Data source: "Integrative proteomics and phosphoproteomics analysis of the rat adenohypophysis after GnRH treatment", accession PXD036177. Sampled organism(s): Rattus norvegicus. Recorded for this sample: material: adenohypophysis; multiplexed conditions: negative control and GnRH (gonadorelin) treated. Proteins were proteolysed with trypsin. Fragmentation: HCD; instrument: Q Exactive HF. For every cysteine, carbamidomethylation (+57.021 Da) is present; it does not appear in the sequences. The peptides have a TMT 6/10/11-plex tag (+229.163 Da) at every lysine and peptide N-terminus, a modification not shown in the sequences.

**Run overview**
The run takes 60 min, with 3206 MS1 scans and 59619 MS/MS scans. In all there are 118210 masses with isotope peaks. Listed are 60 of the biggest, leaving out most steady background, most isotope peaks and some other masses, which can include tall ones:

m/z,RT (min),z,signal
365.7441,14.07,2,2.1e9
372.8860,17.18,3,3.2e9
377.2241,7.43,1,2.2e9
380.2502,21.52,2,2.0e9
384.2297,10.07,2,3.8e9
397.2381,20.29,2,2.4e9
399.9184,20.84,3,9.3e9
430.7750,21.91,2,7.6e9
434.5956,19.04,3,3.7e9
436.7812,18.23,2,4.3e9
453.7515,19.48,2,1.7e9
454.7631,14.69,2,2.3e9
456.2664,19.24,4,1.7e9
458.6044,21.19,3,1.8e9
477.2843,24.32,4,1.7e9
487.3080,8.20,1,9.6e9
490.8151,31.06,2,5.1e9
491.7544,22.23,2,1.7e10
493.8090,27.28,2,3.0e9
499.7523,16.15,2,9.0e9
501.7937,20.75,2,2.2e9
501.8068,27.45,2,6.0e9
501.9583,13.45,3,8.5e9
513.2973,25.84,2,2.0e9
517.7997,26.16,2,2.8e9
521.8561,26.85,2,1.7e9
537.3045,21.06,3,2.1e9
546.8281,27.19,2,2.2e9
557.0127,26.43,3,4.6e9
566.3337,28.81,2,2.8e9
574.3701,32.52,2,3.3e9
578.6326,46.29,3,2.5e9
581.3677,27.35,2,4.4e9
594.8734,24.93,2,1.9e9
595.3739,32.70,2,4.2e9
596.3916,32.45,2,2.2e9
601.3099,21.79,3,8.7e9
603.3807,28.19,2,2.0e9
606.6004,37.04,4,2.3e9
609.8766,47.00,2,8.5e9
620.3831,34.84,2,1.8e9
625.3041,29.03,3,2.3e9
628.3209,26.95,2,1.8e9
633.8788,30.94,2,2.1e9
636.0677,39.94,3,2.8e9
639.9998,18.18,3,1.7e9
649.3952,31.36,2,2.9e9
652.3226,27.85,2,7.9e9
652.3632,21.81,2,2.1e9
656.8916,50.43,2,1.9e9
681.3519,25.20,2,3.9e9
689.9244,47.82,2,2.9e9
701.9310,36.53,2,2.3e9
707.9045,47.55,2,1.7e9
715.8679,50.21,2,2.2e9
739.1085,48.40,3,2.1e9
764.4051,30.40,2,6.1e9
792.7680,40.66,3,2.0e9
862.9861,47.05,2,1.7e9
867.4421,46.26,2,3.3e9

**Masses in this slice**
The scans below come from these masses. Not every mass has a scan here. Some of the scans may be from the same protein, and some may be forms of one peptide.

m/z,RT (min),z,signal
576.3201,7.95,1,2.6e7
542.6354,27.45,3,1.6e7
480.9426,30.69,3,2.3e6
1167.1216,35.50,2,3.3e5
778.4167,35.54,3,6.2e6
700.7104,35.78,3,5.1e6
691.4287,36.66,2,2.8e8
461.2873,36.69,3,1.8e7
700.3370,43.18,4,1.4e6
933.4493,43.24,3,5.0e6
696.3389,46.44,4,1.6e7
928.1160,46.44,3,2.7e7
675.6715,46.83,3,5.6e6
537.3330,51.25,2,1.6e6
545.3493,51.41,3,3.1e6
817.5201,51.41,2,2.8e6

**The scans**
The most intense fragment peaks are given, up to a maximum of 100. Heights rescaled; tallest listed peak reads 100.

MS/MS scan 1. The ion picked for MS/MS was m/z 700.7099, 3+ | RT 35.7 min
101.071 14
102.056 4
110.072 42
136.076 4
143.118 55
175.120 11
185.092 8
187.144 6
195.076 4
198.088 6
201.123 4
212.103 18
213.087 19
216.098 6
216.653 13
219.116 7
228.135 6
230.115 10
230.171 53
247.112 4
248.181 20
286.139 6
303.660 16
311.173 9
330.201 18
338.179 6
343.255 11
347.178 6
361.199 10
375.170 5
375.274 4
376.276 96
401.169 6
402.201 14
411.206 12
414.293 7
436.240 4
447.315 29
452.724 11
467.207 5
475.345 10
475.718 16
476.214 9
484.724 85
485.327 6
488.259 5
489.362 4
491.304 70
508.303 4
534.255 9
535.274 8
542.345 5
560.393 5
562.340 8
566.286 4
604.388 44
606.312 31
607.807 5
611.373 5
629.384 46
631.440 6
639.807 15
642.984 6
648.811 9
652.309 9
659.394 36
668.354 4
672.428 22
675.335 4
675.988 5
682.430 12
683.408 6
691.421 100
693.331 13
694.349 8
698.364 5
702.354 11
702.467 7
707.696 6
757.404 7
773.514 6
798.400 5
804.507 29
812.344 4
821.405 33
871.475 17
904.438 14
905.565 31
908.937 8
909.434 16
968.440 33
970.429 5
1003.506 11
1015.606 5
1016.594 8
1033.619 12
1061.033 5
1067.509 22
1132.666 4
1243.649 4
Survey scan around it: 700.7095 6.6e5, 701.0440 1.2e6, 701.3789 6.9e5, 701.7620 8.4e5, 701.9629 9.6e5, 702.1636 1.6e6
Top hit: GM[Oxidation]TASQM[Oxidation]VQTLSLDK [high, 99%]
From: Serpin B6 (Serpinb6a, A0ABK0LM84)
Peak labels: 691.42 [y4]; 376.28 [y1]; 491.30 [y2]; 230.17 [cleaved tag]; 604.39 [y3]; 968.44 [b7]; 821.41 [b6]; 606.31 [b4]; 804.51 [y5]; 1067.51 [b8]; 904.44 [b7-CH4SO]; 101.07 [immonium Q]; 1033.62 [y7]; 1003.51 [b8-CH4SO]; 1016.59 [y7-NH3]; 535.27 [b3]; 757.40 [b6-CH4SO]; 375.17 [QM[Oxidation]V internal]; 1015.61 [y7-H2O]; 508.30 [y7-H2O++]; 675.34 [b5-H2O]

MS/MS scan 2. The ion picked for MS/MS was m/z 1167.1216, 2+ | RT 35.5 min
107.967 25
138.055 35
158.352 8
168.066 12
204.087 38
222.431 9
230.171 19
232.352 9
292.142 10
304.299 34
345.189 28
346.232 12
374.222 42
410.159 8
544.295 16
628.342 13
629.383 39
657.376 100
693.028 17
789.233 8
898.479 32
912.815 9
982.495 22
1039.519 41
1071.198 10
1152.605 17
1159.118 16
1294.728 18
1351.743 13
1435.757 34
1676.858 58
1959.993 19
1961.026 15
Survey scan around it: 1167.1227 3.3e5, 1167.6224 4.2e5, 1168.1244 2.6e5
Top hit: GSP[Oxidation]GLP[Oxidation]GAP[Oxidation]GLIGPP[Oxidation]GSP[Oxidation]GIP[Oxidation]GR [very low, 35%]
From: Collagen type IV alpha 5 chain (Col4a5, A0ABK0LJB9), if the peptide is right
Peak labels: 657.38 [b5]; 1676.86 [y18]; 374.22 [b2]; 1039.52 [y11]; 629.38 [a5]; 1435.76 [y15]; 898.48 [b8]; 345.19 [y3]; 982.50 [y10]; 1959.99 [y21]; 230.17 [cleaved tag]; 1294.73 [b12]; 1152.61 [y12]; 544.30 [b4]; 628.34 [y6]; 1351.74 [b13]; 346.23 [a2]

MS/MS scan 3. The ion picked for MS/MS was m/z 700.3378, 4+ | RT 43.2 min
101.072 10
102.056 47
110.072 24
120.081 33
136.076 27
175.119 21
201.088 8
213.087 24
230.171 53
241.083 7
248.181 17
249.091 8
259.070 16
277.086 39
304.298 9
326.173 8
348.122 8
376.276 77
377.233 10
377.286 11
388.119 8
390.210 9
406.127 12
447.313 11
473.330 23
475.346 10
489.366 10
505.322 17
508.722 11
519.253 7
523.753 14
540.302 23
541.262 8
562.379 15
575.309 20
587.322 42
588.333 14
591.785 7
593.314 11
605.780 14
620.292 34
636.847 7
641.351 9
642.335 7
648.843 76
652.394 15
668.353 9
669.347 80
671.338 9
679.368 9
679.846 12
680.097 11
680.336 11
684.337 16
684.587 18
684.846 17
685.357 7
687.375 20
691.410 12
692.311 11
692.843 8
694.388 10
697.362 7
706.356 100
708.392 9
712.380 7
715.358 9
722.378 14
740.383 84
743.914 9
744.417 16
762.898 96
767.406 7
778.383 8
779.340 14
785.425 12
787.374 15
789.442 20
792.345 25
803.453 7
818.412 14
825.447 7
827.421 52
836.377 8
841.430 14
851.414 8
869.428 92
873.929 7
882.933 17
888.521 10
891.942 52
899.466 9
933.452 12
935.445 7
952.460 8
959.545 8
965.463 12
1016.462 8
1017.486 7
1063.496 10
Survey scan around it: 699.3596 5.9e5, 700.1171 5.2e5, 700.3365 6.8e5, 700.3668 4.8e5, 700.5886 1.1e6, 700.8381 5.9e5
Top hit: FYEAEM[Oxidation]EELDFKGDTEQSR [high, 99%]
From: Serpin B6 (Serpinb6a, A0ABK0LM84)
Peak labels: 706.36 [y10++]; 762.90 [y11++]; 869.43 [b5]; 740.38 [b4]; 669.35 [b3]; 648.84 [y9++]; 230.17 [cleaved tag]; 827.42 [y12++]; 891.94 [y13++]; 102.06 [immonium E]; 277.09 [EM[Oxidation] internal]; 120.08 [immonium F]; 136.08 [immonium Y]; 792.35 [y7]; 540.30 [b2]; 175.12 [y1]; 575.31 [y8++]; 684.59 [p-CH4SO++++ 13C]; 882.93 [y13-H2O++]; 684.34 [p-CH4SO++++]; 841.43 [a5]; 722.38 [b4-H2O]; 818.41 [y12-H2O++]; 406.13 [EM[Oxidation]E internal]; 933.45 [p+++]; 965.46 [y14++]; 101.07 [immonium Q]; 641.35 [a3]; 390.21 [y3]; 249.09 [EM[Oxidation]-CO internal]; 388.12 [EM[Oxidation]E-H2O internal]; 1016.46 [b6]; 348.12 [AEM[Oxidation] internal]; 851.41 [b5-H2O]; 952.46 [b6-CH4SO]; 201.09 [EA internal]; 519.25 [y4]

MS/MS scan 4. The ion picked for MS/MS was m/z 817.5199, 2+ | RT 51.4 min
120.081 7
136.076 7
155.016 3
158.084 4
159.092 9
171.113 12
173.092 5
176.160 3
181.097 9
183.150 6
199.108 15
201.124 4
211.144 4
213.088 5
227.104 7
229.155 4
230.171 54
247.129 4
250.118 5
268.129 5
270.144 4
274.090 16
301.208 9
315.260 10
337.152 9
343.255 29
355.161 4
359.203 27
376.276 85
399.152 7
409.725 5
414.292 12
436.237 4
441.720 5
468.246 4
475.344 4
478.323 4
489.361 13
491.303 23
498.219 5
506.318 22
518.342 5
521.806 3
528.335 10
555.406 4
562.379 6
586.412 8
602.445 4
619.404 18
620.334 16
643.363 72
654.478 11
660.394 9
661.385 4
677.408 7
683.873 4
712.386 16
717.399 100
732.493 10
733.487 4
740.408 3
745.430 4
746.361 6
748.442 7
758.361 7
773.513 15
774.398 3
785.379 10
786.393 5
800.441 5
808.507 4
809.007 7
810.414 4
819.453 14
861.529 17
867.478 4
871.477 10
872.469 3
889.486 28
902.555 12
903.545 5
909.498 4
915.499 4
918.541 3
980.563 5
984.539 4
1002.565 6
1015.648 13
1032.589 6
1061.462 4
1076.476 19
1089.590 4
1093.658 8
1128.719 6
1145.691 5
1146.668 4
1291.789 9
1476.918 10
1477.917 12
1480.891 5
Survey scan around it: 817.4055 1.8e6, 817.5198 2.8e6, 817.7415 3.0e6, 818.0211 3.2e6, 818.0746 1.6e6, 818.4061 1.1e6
Top hit: LYILEGNLLK [high, 99%]
From: Lysophosphatidic acid phosphatase type 6 (Acp6, F6Q1U6)
Peak labels: 376.28 [y1]; 230.17 [cleaved tag]; 343.26 [b1]; 506.32 [b2]; 619.40 [b3]; 861.53 [b5]; 773.51 [y5]; 489.36 [y2]; 1015.65 [y7]; 902.56 [y6]; 315.26 [a1]; 732.49 [b4]; 1291.79 [y9]; 809.01 [p-NH3++]; 136.08 [immonium Y]; 1128.72 [y8]; 1032.59 [b7]; 1145.69 [b8]; 602.45 [y3]; 478.32 [a2]; 808.51 [p-H2O++]; 918.54 [b6]

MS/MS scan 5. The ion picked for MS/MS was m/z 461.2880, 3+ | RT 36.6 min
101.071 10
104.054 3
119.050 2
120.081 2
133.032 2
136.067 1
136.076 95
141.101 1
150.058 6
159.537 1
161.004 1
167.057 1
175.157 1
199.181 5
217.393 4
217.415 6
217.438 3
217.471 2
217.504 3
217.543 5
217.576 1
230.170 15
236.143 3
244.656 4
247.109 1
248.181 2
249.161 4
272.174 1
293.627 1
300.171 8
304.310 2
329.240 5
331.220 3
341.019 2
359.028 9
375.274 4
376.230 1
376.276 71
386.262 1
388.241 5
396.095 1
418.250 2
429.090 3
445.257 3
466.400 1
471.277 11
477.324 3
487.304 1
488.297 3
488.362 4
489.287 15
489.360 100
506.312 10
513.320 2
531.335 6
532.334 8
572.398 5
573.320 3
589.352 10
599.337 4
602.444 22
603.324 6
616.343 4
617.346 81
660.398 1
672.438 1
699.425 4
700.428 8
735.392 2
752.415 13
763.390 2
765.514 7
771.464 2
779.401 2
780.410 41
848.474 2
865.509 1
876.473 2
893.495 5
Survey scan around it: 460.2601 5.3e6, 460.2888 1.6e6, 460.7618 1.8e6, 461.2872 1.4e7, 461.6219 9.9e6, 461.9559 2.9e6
Top hit: TGTQYLLK [high, 99%]
From: Serpin B6 (Serpinb6a, A0ABK0LM84)
Peak labels: 489.36 [y2]; 136.08 [immonium Y]; 617.35 [b4]; 376.28 [y1]; 780.41 [b5]; 602.44 [y3]; 230.17 [cleaved tag]; 489.29 [b3]; 752.42 [a5]; 471.28 [b3-H2O]; 589.35 [a4]; 101.07 [immonium Q]; 765.51 [y4]; 893.50 [b6]; 388.24 [b2]; 599.34 [b4-H2O]; 331.22 [b1]; 763.39 [b5-NH3]; 876.47 [b6-NH3]

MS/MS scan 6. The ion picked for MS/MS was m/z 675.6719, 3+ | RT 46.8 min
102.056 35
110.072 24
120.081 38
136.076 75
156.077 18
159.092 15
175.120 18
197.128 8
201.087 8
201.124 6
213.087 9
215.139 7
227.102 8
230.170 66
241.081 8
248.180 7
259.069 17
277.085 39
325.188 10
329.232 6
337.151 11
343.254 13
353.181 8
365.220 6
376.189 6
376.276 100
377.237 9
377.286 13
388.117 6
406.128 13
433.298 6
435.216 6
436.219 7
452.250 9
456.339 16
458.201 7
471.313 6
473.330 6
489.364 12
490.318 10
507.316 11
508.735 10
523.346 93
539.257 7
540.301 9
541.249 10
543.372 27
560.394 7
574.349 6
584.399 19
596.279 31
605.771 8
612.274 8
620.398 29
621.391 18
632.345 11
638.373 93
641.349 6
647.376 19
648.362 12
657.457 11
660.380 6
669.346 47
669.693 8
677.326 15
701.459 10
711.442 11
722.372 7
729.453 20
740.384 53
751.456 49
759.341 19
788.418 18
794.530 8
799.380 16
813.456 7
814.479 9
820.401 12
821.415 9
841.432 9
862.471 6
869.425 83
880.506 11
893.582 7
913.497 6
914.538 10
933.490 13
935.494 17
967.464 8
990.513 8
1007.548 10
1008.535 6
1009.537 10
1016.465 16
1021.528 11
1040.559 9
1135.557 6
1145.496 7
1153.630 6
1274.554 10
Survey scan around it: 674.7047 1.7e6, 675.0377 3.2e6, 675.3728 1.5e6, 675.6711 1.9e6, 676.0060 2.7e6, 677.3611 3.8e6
Against scan 3, this peptide measures about 773.33 Da lighter. Shared peaks include scan 3's b2, b3, b4, b5 and b6.
Top hit: FYEAEM[Oxidation]EELDFK [high, 99%]
From: Serpin B6 (Serpinb6a, A0ABK0LM84)
Peak labels: 376.28 [y1]; 523.35 [y2]; 638.37 [y3]; 869.43 [b5]; 136.08 [immonium Y]; 230.17 [cleaved tag]; 740.38 [b4]; 751.46 [y4]; 669.35 [b3]; 277.09 [EM[Oxidation] internal]; 120.08 [immonium F]; 102.06 [immonium E]; 1016.47 [b6]; 406.13 [EM[Oxidation]E internal]; 880.51 [y5]; 1274.55 [b8]; 1009.54 [y6]; 841.43 [a5]; 540.30 [b2]; 377.24 [b1]; 201.09 [EA internal]; 1145.50 [b7]; 722.37 [b4-H2O]; 376.19 [LDF internal]; 641.35 [a3]; 388.12 [EM[Oxidation]E-H2O internal]

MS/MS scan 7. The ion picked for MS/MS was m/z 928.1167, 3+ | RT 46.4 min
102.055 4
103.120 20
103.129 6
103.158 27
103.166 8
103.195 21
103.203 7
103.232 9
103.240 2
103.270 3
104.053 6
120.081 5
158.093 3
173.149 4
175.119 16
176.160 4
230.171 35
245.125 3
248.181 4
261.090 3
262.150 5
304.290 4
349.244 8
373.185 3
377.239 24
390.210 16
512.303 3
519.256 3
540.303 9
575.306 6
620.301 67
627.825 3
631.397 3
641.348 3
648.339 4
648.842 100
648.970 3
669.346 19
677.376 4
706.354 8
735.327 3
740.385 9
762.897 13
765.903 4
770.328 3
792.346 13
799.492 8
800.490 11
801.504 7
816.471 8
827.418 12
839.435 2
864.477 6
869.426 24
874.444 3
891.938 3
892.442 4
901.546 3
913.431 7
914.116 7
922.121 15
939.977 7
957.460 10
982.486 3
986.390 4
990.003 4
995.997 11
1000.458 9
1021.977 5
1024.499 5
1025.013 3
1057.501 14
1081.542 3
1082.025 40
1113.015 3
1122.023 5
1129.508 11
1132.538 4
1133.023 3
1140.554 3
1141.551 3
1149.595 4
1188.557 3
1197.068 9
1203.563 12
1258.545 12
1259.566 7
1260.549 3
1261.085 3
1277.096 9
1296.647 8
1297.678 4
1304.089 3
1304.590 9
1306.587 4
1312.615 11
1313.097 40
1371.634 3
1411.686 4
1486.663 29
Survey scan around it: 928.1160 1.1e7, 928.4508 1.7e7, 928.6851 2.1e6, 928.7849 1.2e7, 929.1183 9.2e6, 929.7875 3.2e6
Against scan 3, this peptide measures about 15.99 Da lighter. Recurring here: that scan's y4, y7, y8++, y9++, y10++, y11++, y12++ and y13++. Shifted by that mass, divided by the ion's charge: scan 3's b6 to 1000.46, y14++ to 957.46.
Top hit: FYEAEMEELDFKGDTEQSR [high, 99%]
From: Serpin B6 (Serpinb6a, A0ABK0LM84)
Peak labels: 648.84 [y9++]; 620.30 [y5]; 1082.03 [b14++]; 230.17 [cleaved tag]; 1486.66 [b10]; 377.24 [b1]; 869.43 [b5]; 669.35 [b3]; 390.21 [y3]; 175.12 [y1]; 922.12 [p-H2O+++]; 1057.50 [y16++]; 762.90 [y11++]; 792.35 [y7]; 1203.56 [y18++]; 1258.55 [b8]; 827.42 [y12++]; 996.00 [b12++]; 1129.51 [b7]; 957.46 [y14++]; 1197.07 [b16++]; 540.30 [b2]; 740.39 [b4]; 1000.46 [b6]; 349.24 [a1]; 706.35 [y10++]; 575.31 [y8++]; 104.05 [immonium M]; 1122.02 [y17++]; 120.08 [immonium F]; 1024.50 [b13++]; 1021.98 [y15++]; 262.15 [y2]; 102.06 [immonium E]; 1149.60 [y8]; 892.44 [y13++ 13C]; 1132.54 [b15++]; 1371.63 [b9]; 641.35 [a3]; 261.09 [EM internal]; 1261.09 [b17++]; 245.13 [y2-NH3]; 1113.02 [y17-H2O++]; 512.30 [a2]; 373.19 [y3-NH3]; 891.94 [y13++]; 735.33 [y6]; 519.26 [y4]; 158.09 [y1-NH3]; 1188.56 [b16-NH3++]

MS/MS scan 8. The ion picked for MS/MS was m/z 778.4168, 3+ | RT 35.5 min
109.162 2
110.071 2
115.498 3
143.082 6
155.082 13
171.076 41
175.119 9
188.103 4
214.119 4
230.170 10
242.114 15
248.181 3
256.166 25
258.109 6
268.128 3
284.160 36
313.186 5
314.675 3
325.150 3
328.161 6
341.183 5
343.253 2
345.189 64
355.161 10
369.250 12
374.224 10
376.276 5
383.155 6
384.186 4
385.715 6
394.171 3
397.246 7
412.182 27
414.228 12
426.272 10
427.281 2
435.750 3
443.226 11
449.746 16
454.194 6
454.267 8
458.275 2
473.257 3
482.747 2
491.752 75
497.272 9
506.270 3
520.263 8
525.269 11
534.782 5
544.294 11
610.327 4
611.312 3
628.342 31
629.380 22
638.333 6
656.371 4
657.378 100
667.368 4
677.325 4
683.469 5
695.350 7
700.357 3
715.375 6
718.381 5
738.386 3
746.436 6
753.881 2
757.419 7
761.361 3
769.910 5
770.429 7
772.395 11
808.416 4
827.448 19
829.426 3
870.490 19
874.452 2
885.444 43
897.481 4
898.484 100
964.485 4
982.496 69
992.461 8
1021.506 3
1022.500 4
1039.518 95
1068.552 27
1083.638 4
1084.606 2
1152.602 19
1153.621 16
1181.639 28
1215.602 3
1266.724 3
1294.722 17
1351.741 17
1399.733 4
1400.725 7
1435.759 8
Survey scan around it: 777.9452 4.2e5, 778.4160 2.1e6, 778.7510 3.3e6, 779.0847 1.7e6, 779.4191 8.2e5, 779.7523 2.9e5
Top hit: GSP[Oxidation]GLP[Oxidation]GAP[Oxidation]GLIGPP[Oxidation]GSP[Oxidation]GIP[Oxidation]GR [medium, 75%]
From: Collagen type IV alpha 5 chain (Col4a5, A0ABK0LJB9), if the peptide is right
Peak labels: 657.38 [b5]; 898.48 [b8]; 1039.52 [y11]; 491.75 [y10++]; 982.50 [y10]; 345.19 [y3]; 885.44 [y9]; 171.08 [P[Oxidation]G internal]; 284.16 [P[Oxidation]GL internal]; 628.34 [y6]; 1181.64 [b11]; 1068.55 [b10]; 412.18 [P[Oxidation]GAP[Oxidation]G internal]; 629.38 [a5]; 827.45 [b7]; 1152.60 [y12]; 870.49 [a8]; 1351.74 [b13]; 1294.72 [b12]; 242.11 [P[Oxidation]GA internal]; 155.08 [GP internal]; 443.23 [y9++]; 525.27 [P[Oxidation]GLP[Oxidation]GA internal]; 544.29 [b4]; 772.40 [y8]; 355.16 [P[Oxidation]GAP[Oxidation] internal]; 374.22 [b2]; 230.17 [cleaved tag]; 175.12 [y1]; 1435.76 [y15]; 454.27 [P[Oxidation]GLIG internal]; 520.26 [y11++]; 397.25 [P[Oxidation]GLI internal]; 770.43 [b6]; 143.08 [P[Oxidation]G-CO internal]; 715.38 [y7]; 258.11 [SP[Oxidation]G internal]; 328.16 [y3-NH3]; 341.18 [GLP[Oxidation]G internal]; 718.38 [y15++]; 964.49 [y10-H2O]; 1022.50 [y11-NH3]; 268.13 [GPP[Oxidation] internal]; 1266.72 [a12]; 314.68 [y6++]; 1021.51 [y11-H2O]; 611.31 [y6-NH3]; 325.15 [GPP[Oxidation]G internal]; 482.75 [y10-H2O++]; 458.28 [y4]

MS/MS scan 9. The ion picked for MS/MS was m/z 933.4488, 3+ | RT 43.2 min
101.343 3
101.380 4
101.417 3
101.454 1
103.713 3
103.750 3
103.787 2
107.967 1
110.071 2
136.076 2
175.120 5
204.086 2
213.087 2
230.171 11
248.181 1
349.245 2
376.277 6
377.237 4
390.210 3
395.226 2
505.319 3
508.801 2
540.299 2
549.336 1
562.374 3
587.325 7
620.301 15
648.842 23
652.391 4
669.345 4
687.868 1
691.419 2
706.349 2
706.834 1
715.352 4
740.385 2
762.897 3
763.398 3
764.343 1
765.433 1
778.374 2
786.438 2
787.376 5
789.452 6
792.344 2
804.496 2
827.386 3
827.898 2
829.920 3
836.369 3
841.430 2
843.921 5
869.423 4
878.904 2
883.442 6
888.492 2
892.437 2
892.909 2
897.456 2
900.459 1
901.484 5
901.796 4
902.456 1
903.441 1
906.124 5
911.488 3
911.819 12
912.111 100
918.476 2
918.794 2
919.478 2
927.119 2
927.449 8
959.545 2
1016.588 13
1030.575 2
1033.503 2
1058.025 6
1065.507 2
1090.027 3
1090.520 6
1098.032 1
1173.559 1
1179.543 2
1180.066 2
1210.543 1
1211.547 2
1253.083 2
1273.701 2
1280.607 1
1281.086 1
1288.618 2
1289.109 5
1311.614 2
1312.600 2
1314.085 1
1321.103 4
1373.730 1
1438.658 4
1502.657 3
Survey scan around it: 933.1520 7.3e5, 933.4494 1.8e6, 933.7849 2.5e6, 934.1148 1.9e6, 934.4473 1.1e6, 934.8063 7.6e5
Same neutral mass as scan 3, in a different charge state and at about the same time. Recurring here: scan 3's b4, b5, y1, y3, y7, y9++, y10++ and y11++.
Top hit: FYEAEM[Oxidation]EELDFKGDTEQSR [high, 99%]
From: Serpin B6 (Serpinb6a, A0ABK0LM84)
Peak labels: 912.11 [p-CH4SO+++]; 648.84 [y9++]; 620.30 [y5]; 230.17 [cleaved tag]; 927.45 [p-H2O+++]; 883.44 [y13-NH3++]; 1090.52 [b14++ 13C]; 175.12 [y1]; 869.42 [b5]; 377.24 [b1]; 1438.66 [b10-CH4SO]; 669.35 [b3]; 763.40 [y11++ 13C]; 390.21 [y3]; 1090.03 [b14++]; 762.90 [y11++]; 1502.66 [b10]; 792.34 [y7]; 740.39 [b4]; 540.30 [b2]; 349.25 [a1]; 136.08 [immonium Y]; 841.43 [a5]; 1211.55 [y18++]; 1033.50 [y16-CH4SO++]; 706.35 [y10++]; 1065.51 [y16++]; 1312.60 [b18++]; 1210.54 [b8-CH4SO]

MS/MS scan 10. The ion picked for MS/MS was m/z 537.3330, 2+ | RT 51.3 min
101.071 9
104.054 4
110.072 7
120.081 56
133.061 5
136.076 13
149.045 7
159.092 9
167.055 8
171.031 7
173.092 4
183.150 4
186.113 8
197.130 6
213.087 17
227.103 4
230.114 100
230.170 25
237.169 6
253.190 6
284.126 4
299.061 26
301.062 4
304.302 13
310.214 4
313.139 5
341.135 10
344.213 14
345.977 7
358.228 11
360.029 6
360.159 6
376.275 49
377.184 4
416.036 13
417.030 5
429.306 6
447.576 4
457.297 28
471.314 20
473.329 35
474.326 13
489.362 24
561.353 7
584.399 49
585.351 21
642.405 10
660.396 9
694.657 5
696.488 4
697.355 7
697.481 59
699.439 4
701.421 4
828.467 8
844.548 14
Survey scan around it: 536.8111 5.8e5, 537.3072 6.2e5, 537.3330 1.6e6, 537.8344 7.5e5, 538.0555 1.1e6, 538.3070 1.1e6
Top hit: QLLLFPN [high, 98%]
From: RAF proto-oncogene serine/threonine-protein kinase (Raf1, P11345)
Peak labels: 230.11 [y2]; 697.48 [b4]; 120.08 [immonium F]; 584.40 [b3]; 230.17 [cleaved tag]; 471.31 [b2]; 213.09 [y2-NH3]; 844.55 [b5]; 358.23 [b1]; 101.07 [immonium Q]; 360.16 [y3-NH3]; 133.06 [y1]; 377.18 [y3]

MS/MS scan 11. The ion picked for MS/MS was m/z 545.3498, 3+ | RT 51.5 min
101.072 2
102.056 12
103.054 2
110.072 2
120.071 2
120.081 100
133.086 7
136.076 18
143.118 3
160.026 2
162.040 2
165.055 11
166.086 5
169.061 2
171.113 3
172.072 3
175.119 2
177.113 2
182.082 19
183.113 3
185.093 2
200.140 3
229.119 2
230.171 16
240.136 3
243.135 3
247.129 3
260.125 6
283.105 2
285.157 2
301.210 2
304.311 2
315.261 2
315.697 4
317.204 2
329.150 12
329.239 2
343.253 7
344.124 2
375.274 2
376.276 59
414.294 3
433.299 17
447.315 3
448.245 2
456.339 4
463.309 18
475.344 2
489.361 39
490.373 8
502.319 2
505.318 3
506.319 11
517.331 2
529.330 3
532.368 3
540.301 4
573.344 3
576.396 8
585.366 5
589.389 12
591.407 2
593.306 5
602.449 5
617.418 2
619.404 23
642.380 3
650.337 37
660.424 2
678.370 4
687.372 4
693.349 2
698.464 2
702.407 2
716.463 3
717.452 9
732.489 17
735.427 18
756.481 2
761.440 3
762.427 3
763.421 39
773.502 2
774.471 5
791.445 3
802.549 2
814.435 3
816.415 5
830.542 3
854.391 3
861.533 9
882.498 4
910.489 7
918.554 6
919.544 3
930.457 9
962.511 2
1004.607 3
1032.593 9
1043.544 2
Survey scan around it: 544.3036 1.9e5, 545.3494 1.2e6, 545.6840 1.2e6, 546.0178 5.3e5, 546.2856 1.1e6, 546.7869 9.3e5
Same neutral mass as scan 4, in a different charge state and at about the same time. The peaks in common include that scan's b4, b5, b6, b7, y1, y2, y3 and y5.
Top hit: LYILEGNLLK [high, 99%]
From: Lysophosphatidic acid phosphatase type 6 (Acp6, F6Q1U6)
Peak labels: 376.28 [y1]; 489.36 [y2]; 619.40 [b3]; 136.08 [immonium Y]; 732.49 [b4]; 230.17 [cleaved tag]; 102.06 [immonium E]; 506.32 [b2]; 861.53 [b5]; 1032.59 [b7]; 343.25 [b1]; 918.55 [b6]; 602.45 [y3]; 1004.61 [a7]; 591.41 [a3]; 285.16 [GNL internal]; 315.26 [a1]; 773.50 [y5]; 756.48 [y5-NH3]

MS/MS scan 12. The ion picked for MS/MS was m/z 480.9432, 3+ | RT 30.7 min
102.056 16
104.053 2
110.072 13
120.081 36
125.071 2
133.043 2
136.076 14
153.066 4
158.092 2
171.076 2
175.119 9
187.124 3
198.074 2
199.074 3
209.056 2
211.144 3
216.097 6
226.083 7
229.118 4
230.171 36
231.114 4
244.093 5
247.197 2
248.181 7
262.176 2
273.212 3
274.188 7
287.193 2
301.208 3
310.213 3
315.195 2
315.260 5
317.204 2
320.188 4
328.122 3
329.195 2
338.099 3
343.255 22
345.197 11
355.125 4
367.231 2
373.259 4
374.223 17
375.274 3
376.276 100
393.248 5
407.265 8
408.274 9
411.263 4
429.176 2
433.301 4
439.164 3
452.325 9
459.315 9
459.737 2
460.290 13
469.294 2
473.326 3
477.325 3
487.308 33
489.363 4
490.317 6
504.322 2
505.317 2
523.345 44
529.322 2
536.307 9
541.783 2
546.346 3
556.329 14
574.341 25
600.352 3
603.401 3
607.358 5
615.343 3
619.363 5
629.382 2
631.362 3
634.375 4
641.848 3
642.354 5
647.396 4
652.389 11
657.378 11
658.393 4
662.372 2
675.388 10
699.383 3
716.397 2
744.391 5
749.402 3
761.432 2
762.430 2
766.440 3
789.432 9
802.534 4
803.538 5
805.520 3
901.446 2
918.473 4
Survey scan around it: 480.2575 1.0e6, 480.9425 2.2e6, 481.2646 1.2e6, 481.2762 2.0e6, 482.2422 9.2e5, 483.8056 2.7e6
Top hit: GSLSTNEFK [high, 99%]
From: S100 calcium binding protein A13 (S100a13, A0ABK0L907)
Peak labels: 376.28 [y1]; 523.35 [y2]; 120.08 [immonium F]; 230.17 [cleaved tag]; 487.31 [b3]; 574.34 [b4]; 374.22 [b2]; 102.06 [immonium E]; 556.33 [b4-H2O]; 657.38 [b5-H2O]; 652.39 [y3]; 675.39 [b5]; 789.43 [b6]; 459.32 [a3]; 226.08 [NE-H2O internal]; 216.10 [TN internal]; 244.09 [NE internal]; 634.38 [y3-H2O]; 918.47 [b7]; 647.40 [a5]; 749.40 [y4-NH3]; 546.35 [a4]; 469.29 [b3-H2O]; 901.45 [b7-NH3]; 262.18 [y2++]; 761.43 [a6]; 287.19 [b1]

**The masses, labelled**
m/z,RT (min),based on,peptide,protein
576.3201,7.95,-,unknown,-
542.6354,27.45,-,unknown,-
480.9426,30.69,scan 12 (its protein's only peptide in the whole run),GSLSTNEFK,S100a13 (rests on one peptide)
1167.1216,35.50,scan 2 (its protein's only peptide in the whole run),GSP[Oxidation]GLP[Oxidation]GAP[Oxidation]GLIGPP[Oxidation]GSP[Oxidation]GIP[Oxidation]GR (only a guess),"Col4a5, if the peptide is right (rests on one peptide)"
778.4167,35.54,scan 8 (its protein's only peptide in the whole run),GSP[Oxidation]GLP[Oxidation]GAP[Oxidation]GLIGPP[Oxidation]GSP[Oxidation]GIP[Oxidation]GR (uncertain),"Col4a5, if the peptide is right (rests on one peptide)"
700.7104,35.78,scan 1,GM[Oxidation]TASQM[Oxidation]VQTLSLDK,Serpinb6a
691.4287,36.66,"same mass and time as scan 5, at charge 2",TGTQYLLK,Serpinb6a
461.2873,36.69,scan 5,TGTQYLLK,Serpinb6a
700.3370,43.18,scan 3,FYEAEM[Oxidation]EELDFKGDTEQSR,Serpinb6a
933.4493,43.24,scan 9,FYEAEM[Oxidation]EELDFKGDTEQSR,Serpinb6a
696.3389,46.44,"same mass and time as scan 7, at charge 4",FYEAEMEELDFKGDTEQSR,Serpinb6a
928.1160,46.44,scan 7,FYEAEMEELDFKGDTEQSR,Serpinb6a
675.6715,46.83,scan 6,FYEAEM[Oxidation]EELDFK,Serpinb6a
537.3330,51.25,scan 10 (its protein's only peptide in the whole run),QLLLFPN,Raf1 (rests on one peptide)
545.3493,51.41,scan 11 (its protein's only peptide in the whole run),LYILEGNLLK,Acp6 (rests on one peptide)
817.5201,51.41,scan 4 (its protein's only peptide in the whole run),LYILEGNLLK,Acp6 (rests on one peptide)

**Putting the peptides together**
- Scans 1, 3, 5, 6, 7 and 9: 4 peptides of Serpin B6 (Serpinb6a, A0ABK0LM84). These scans cover residues 111-125, 148-155 and 179-197 of its 443 residues.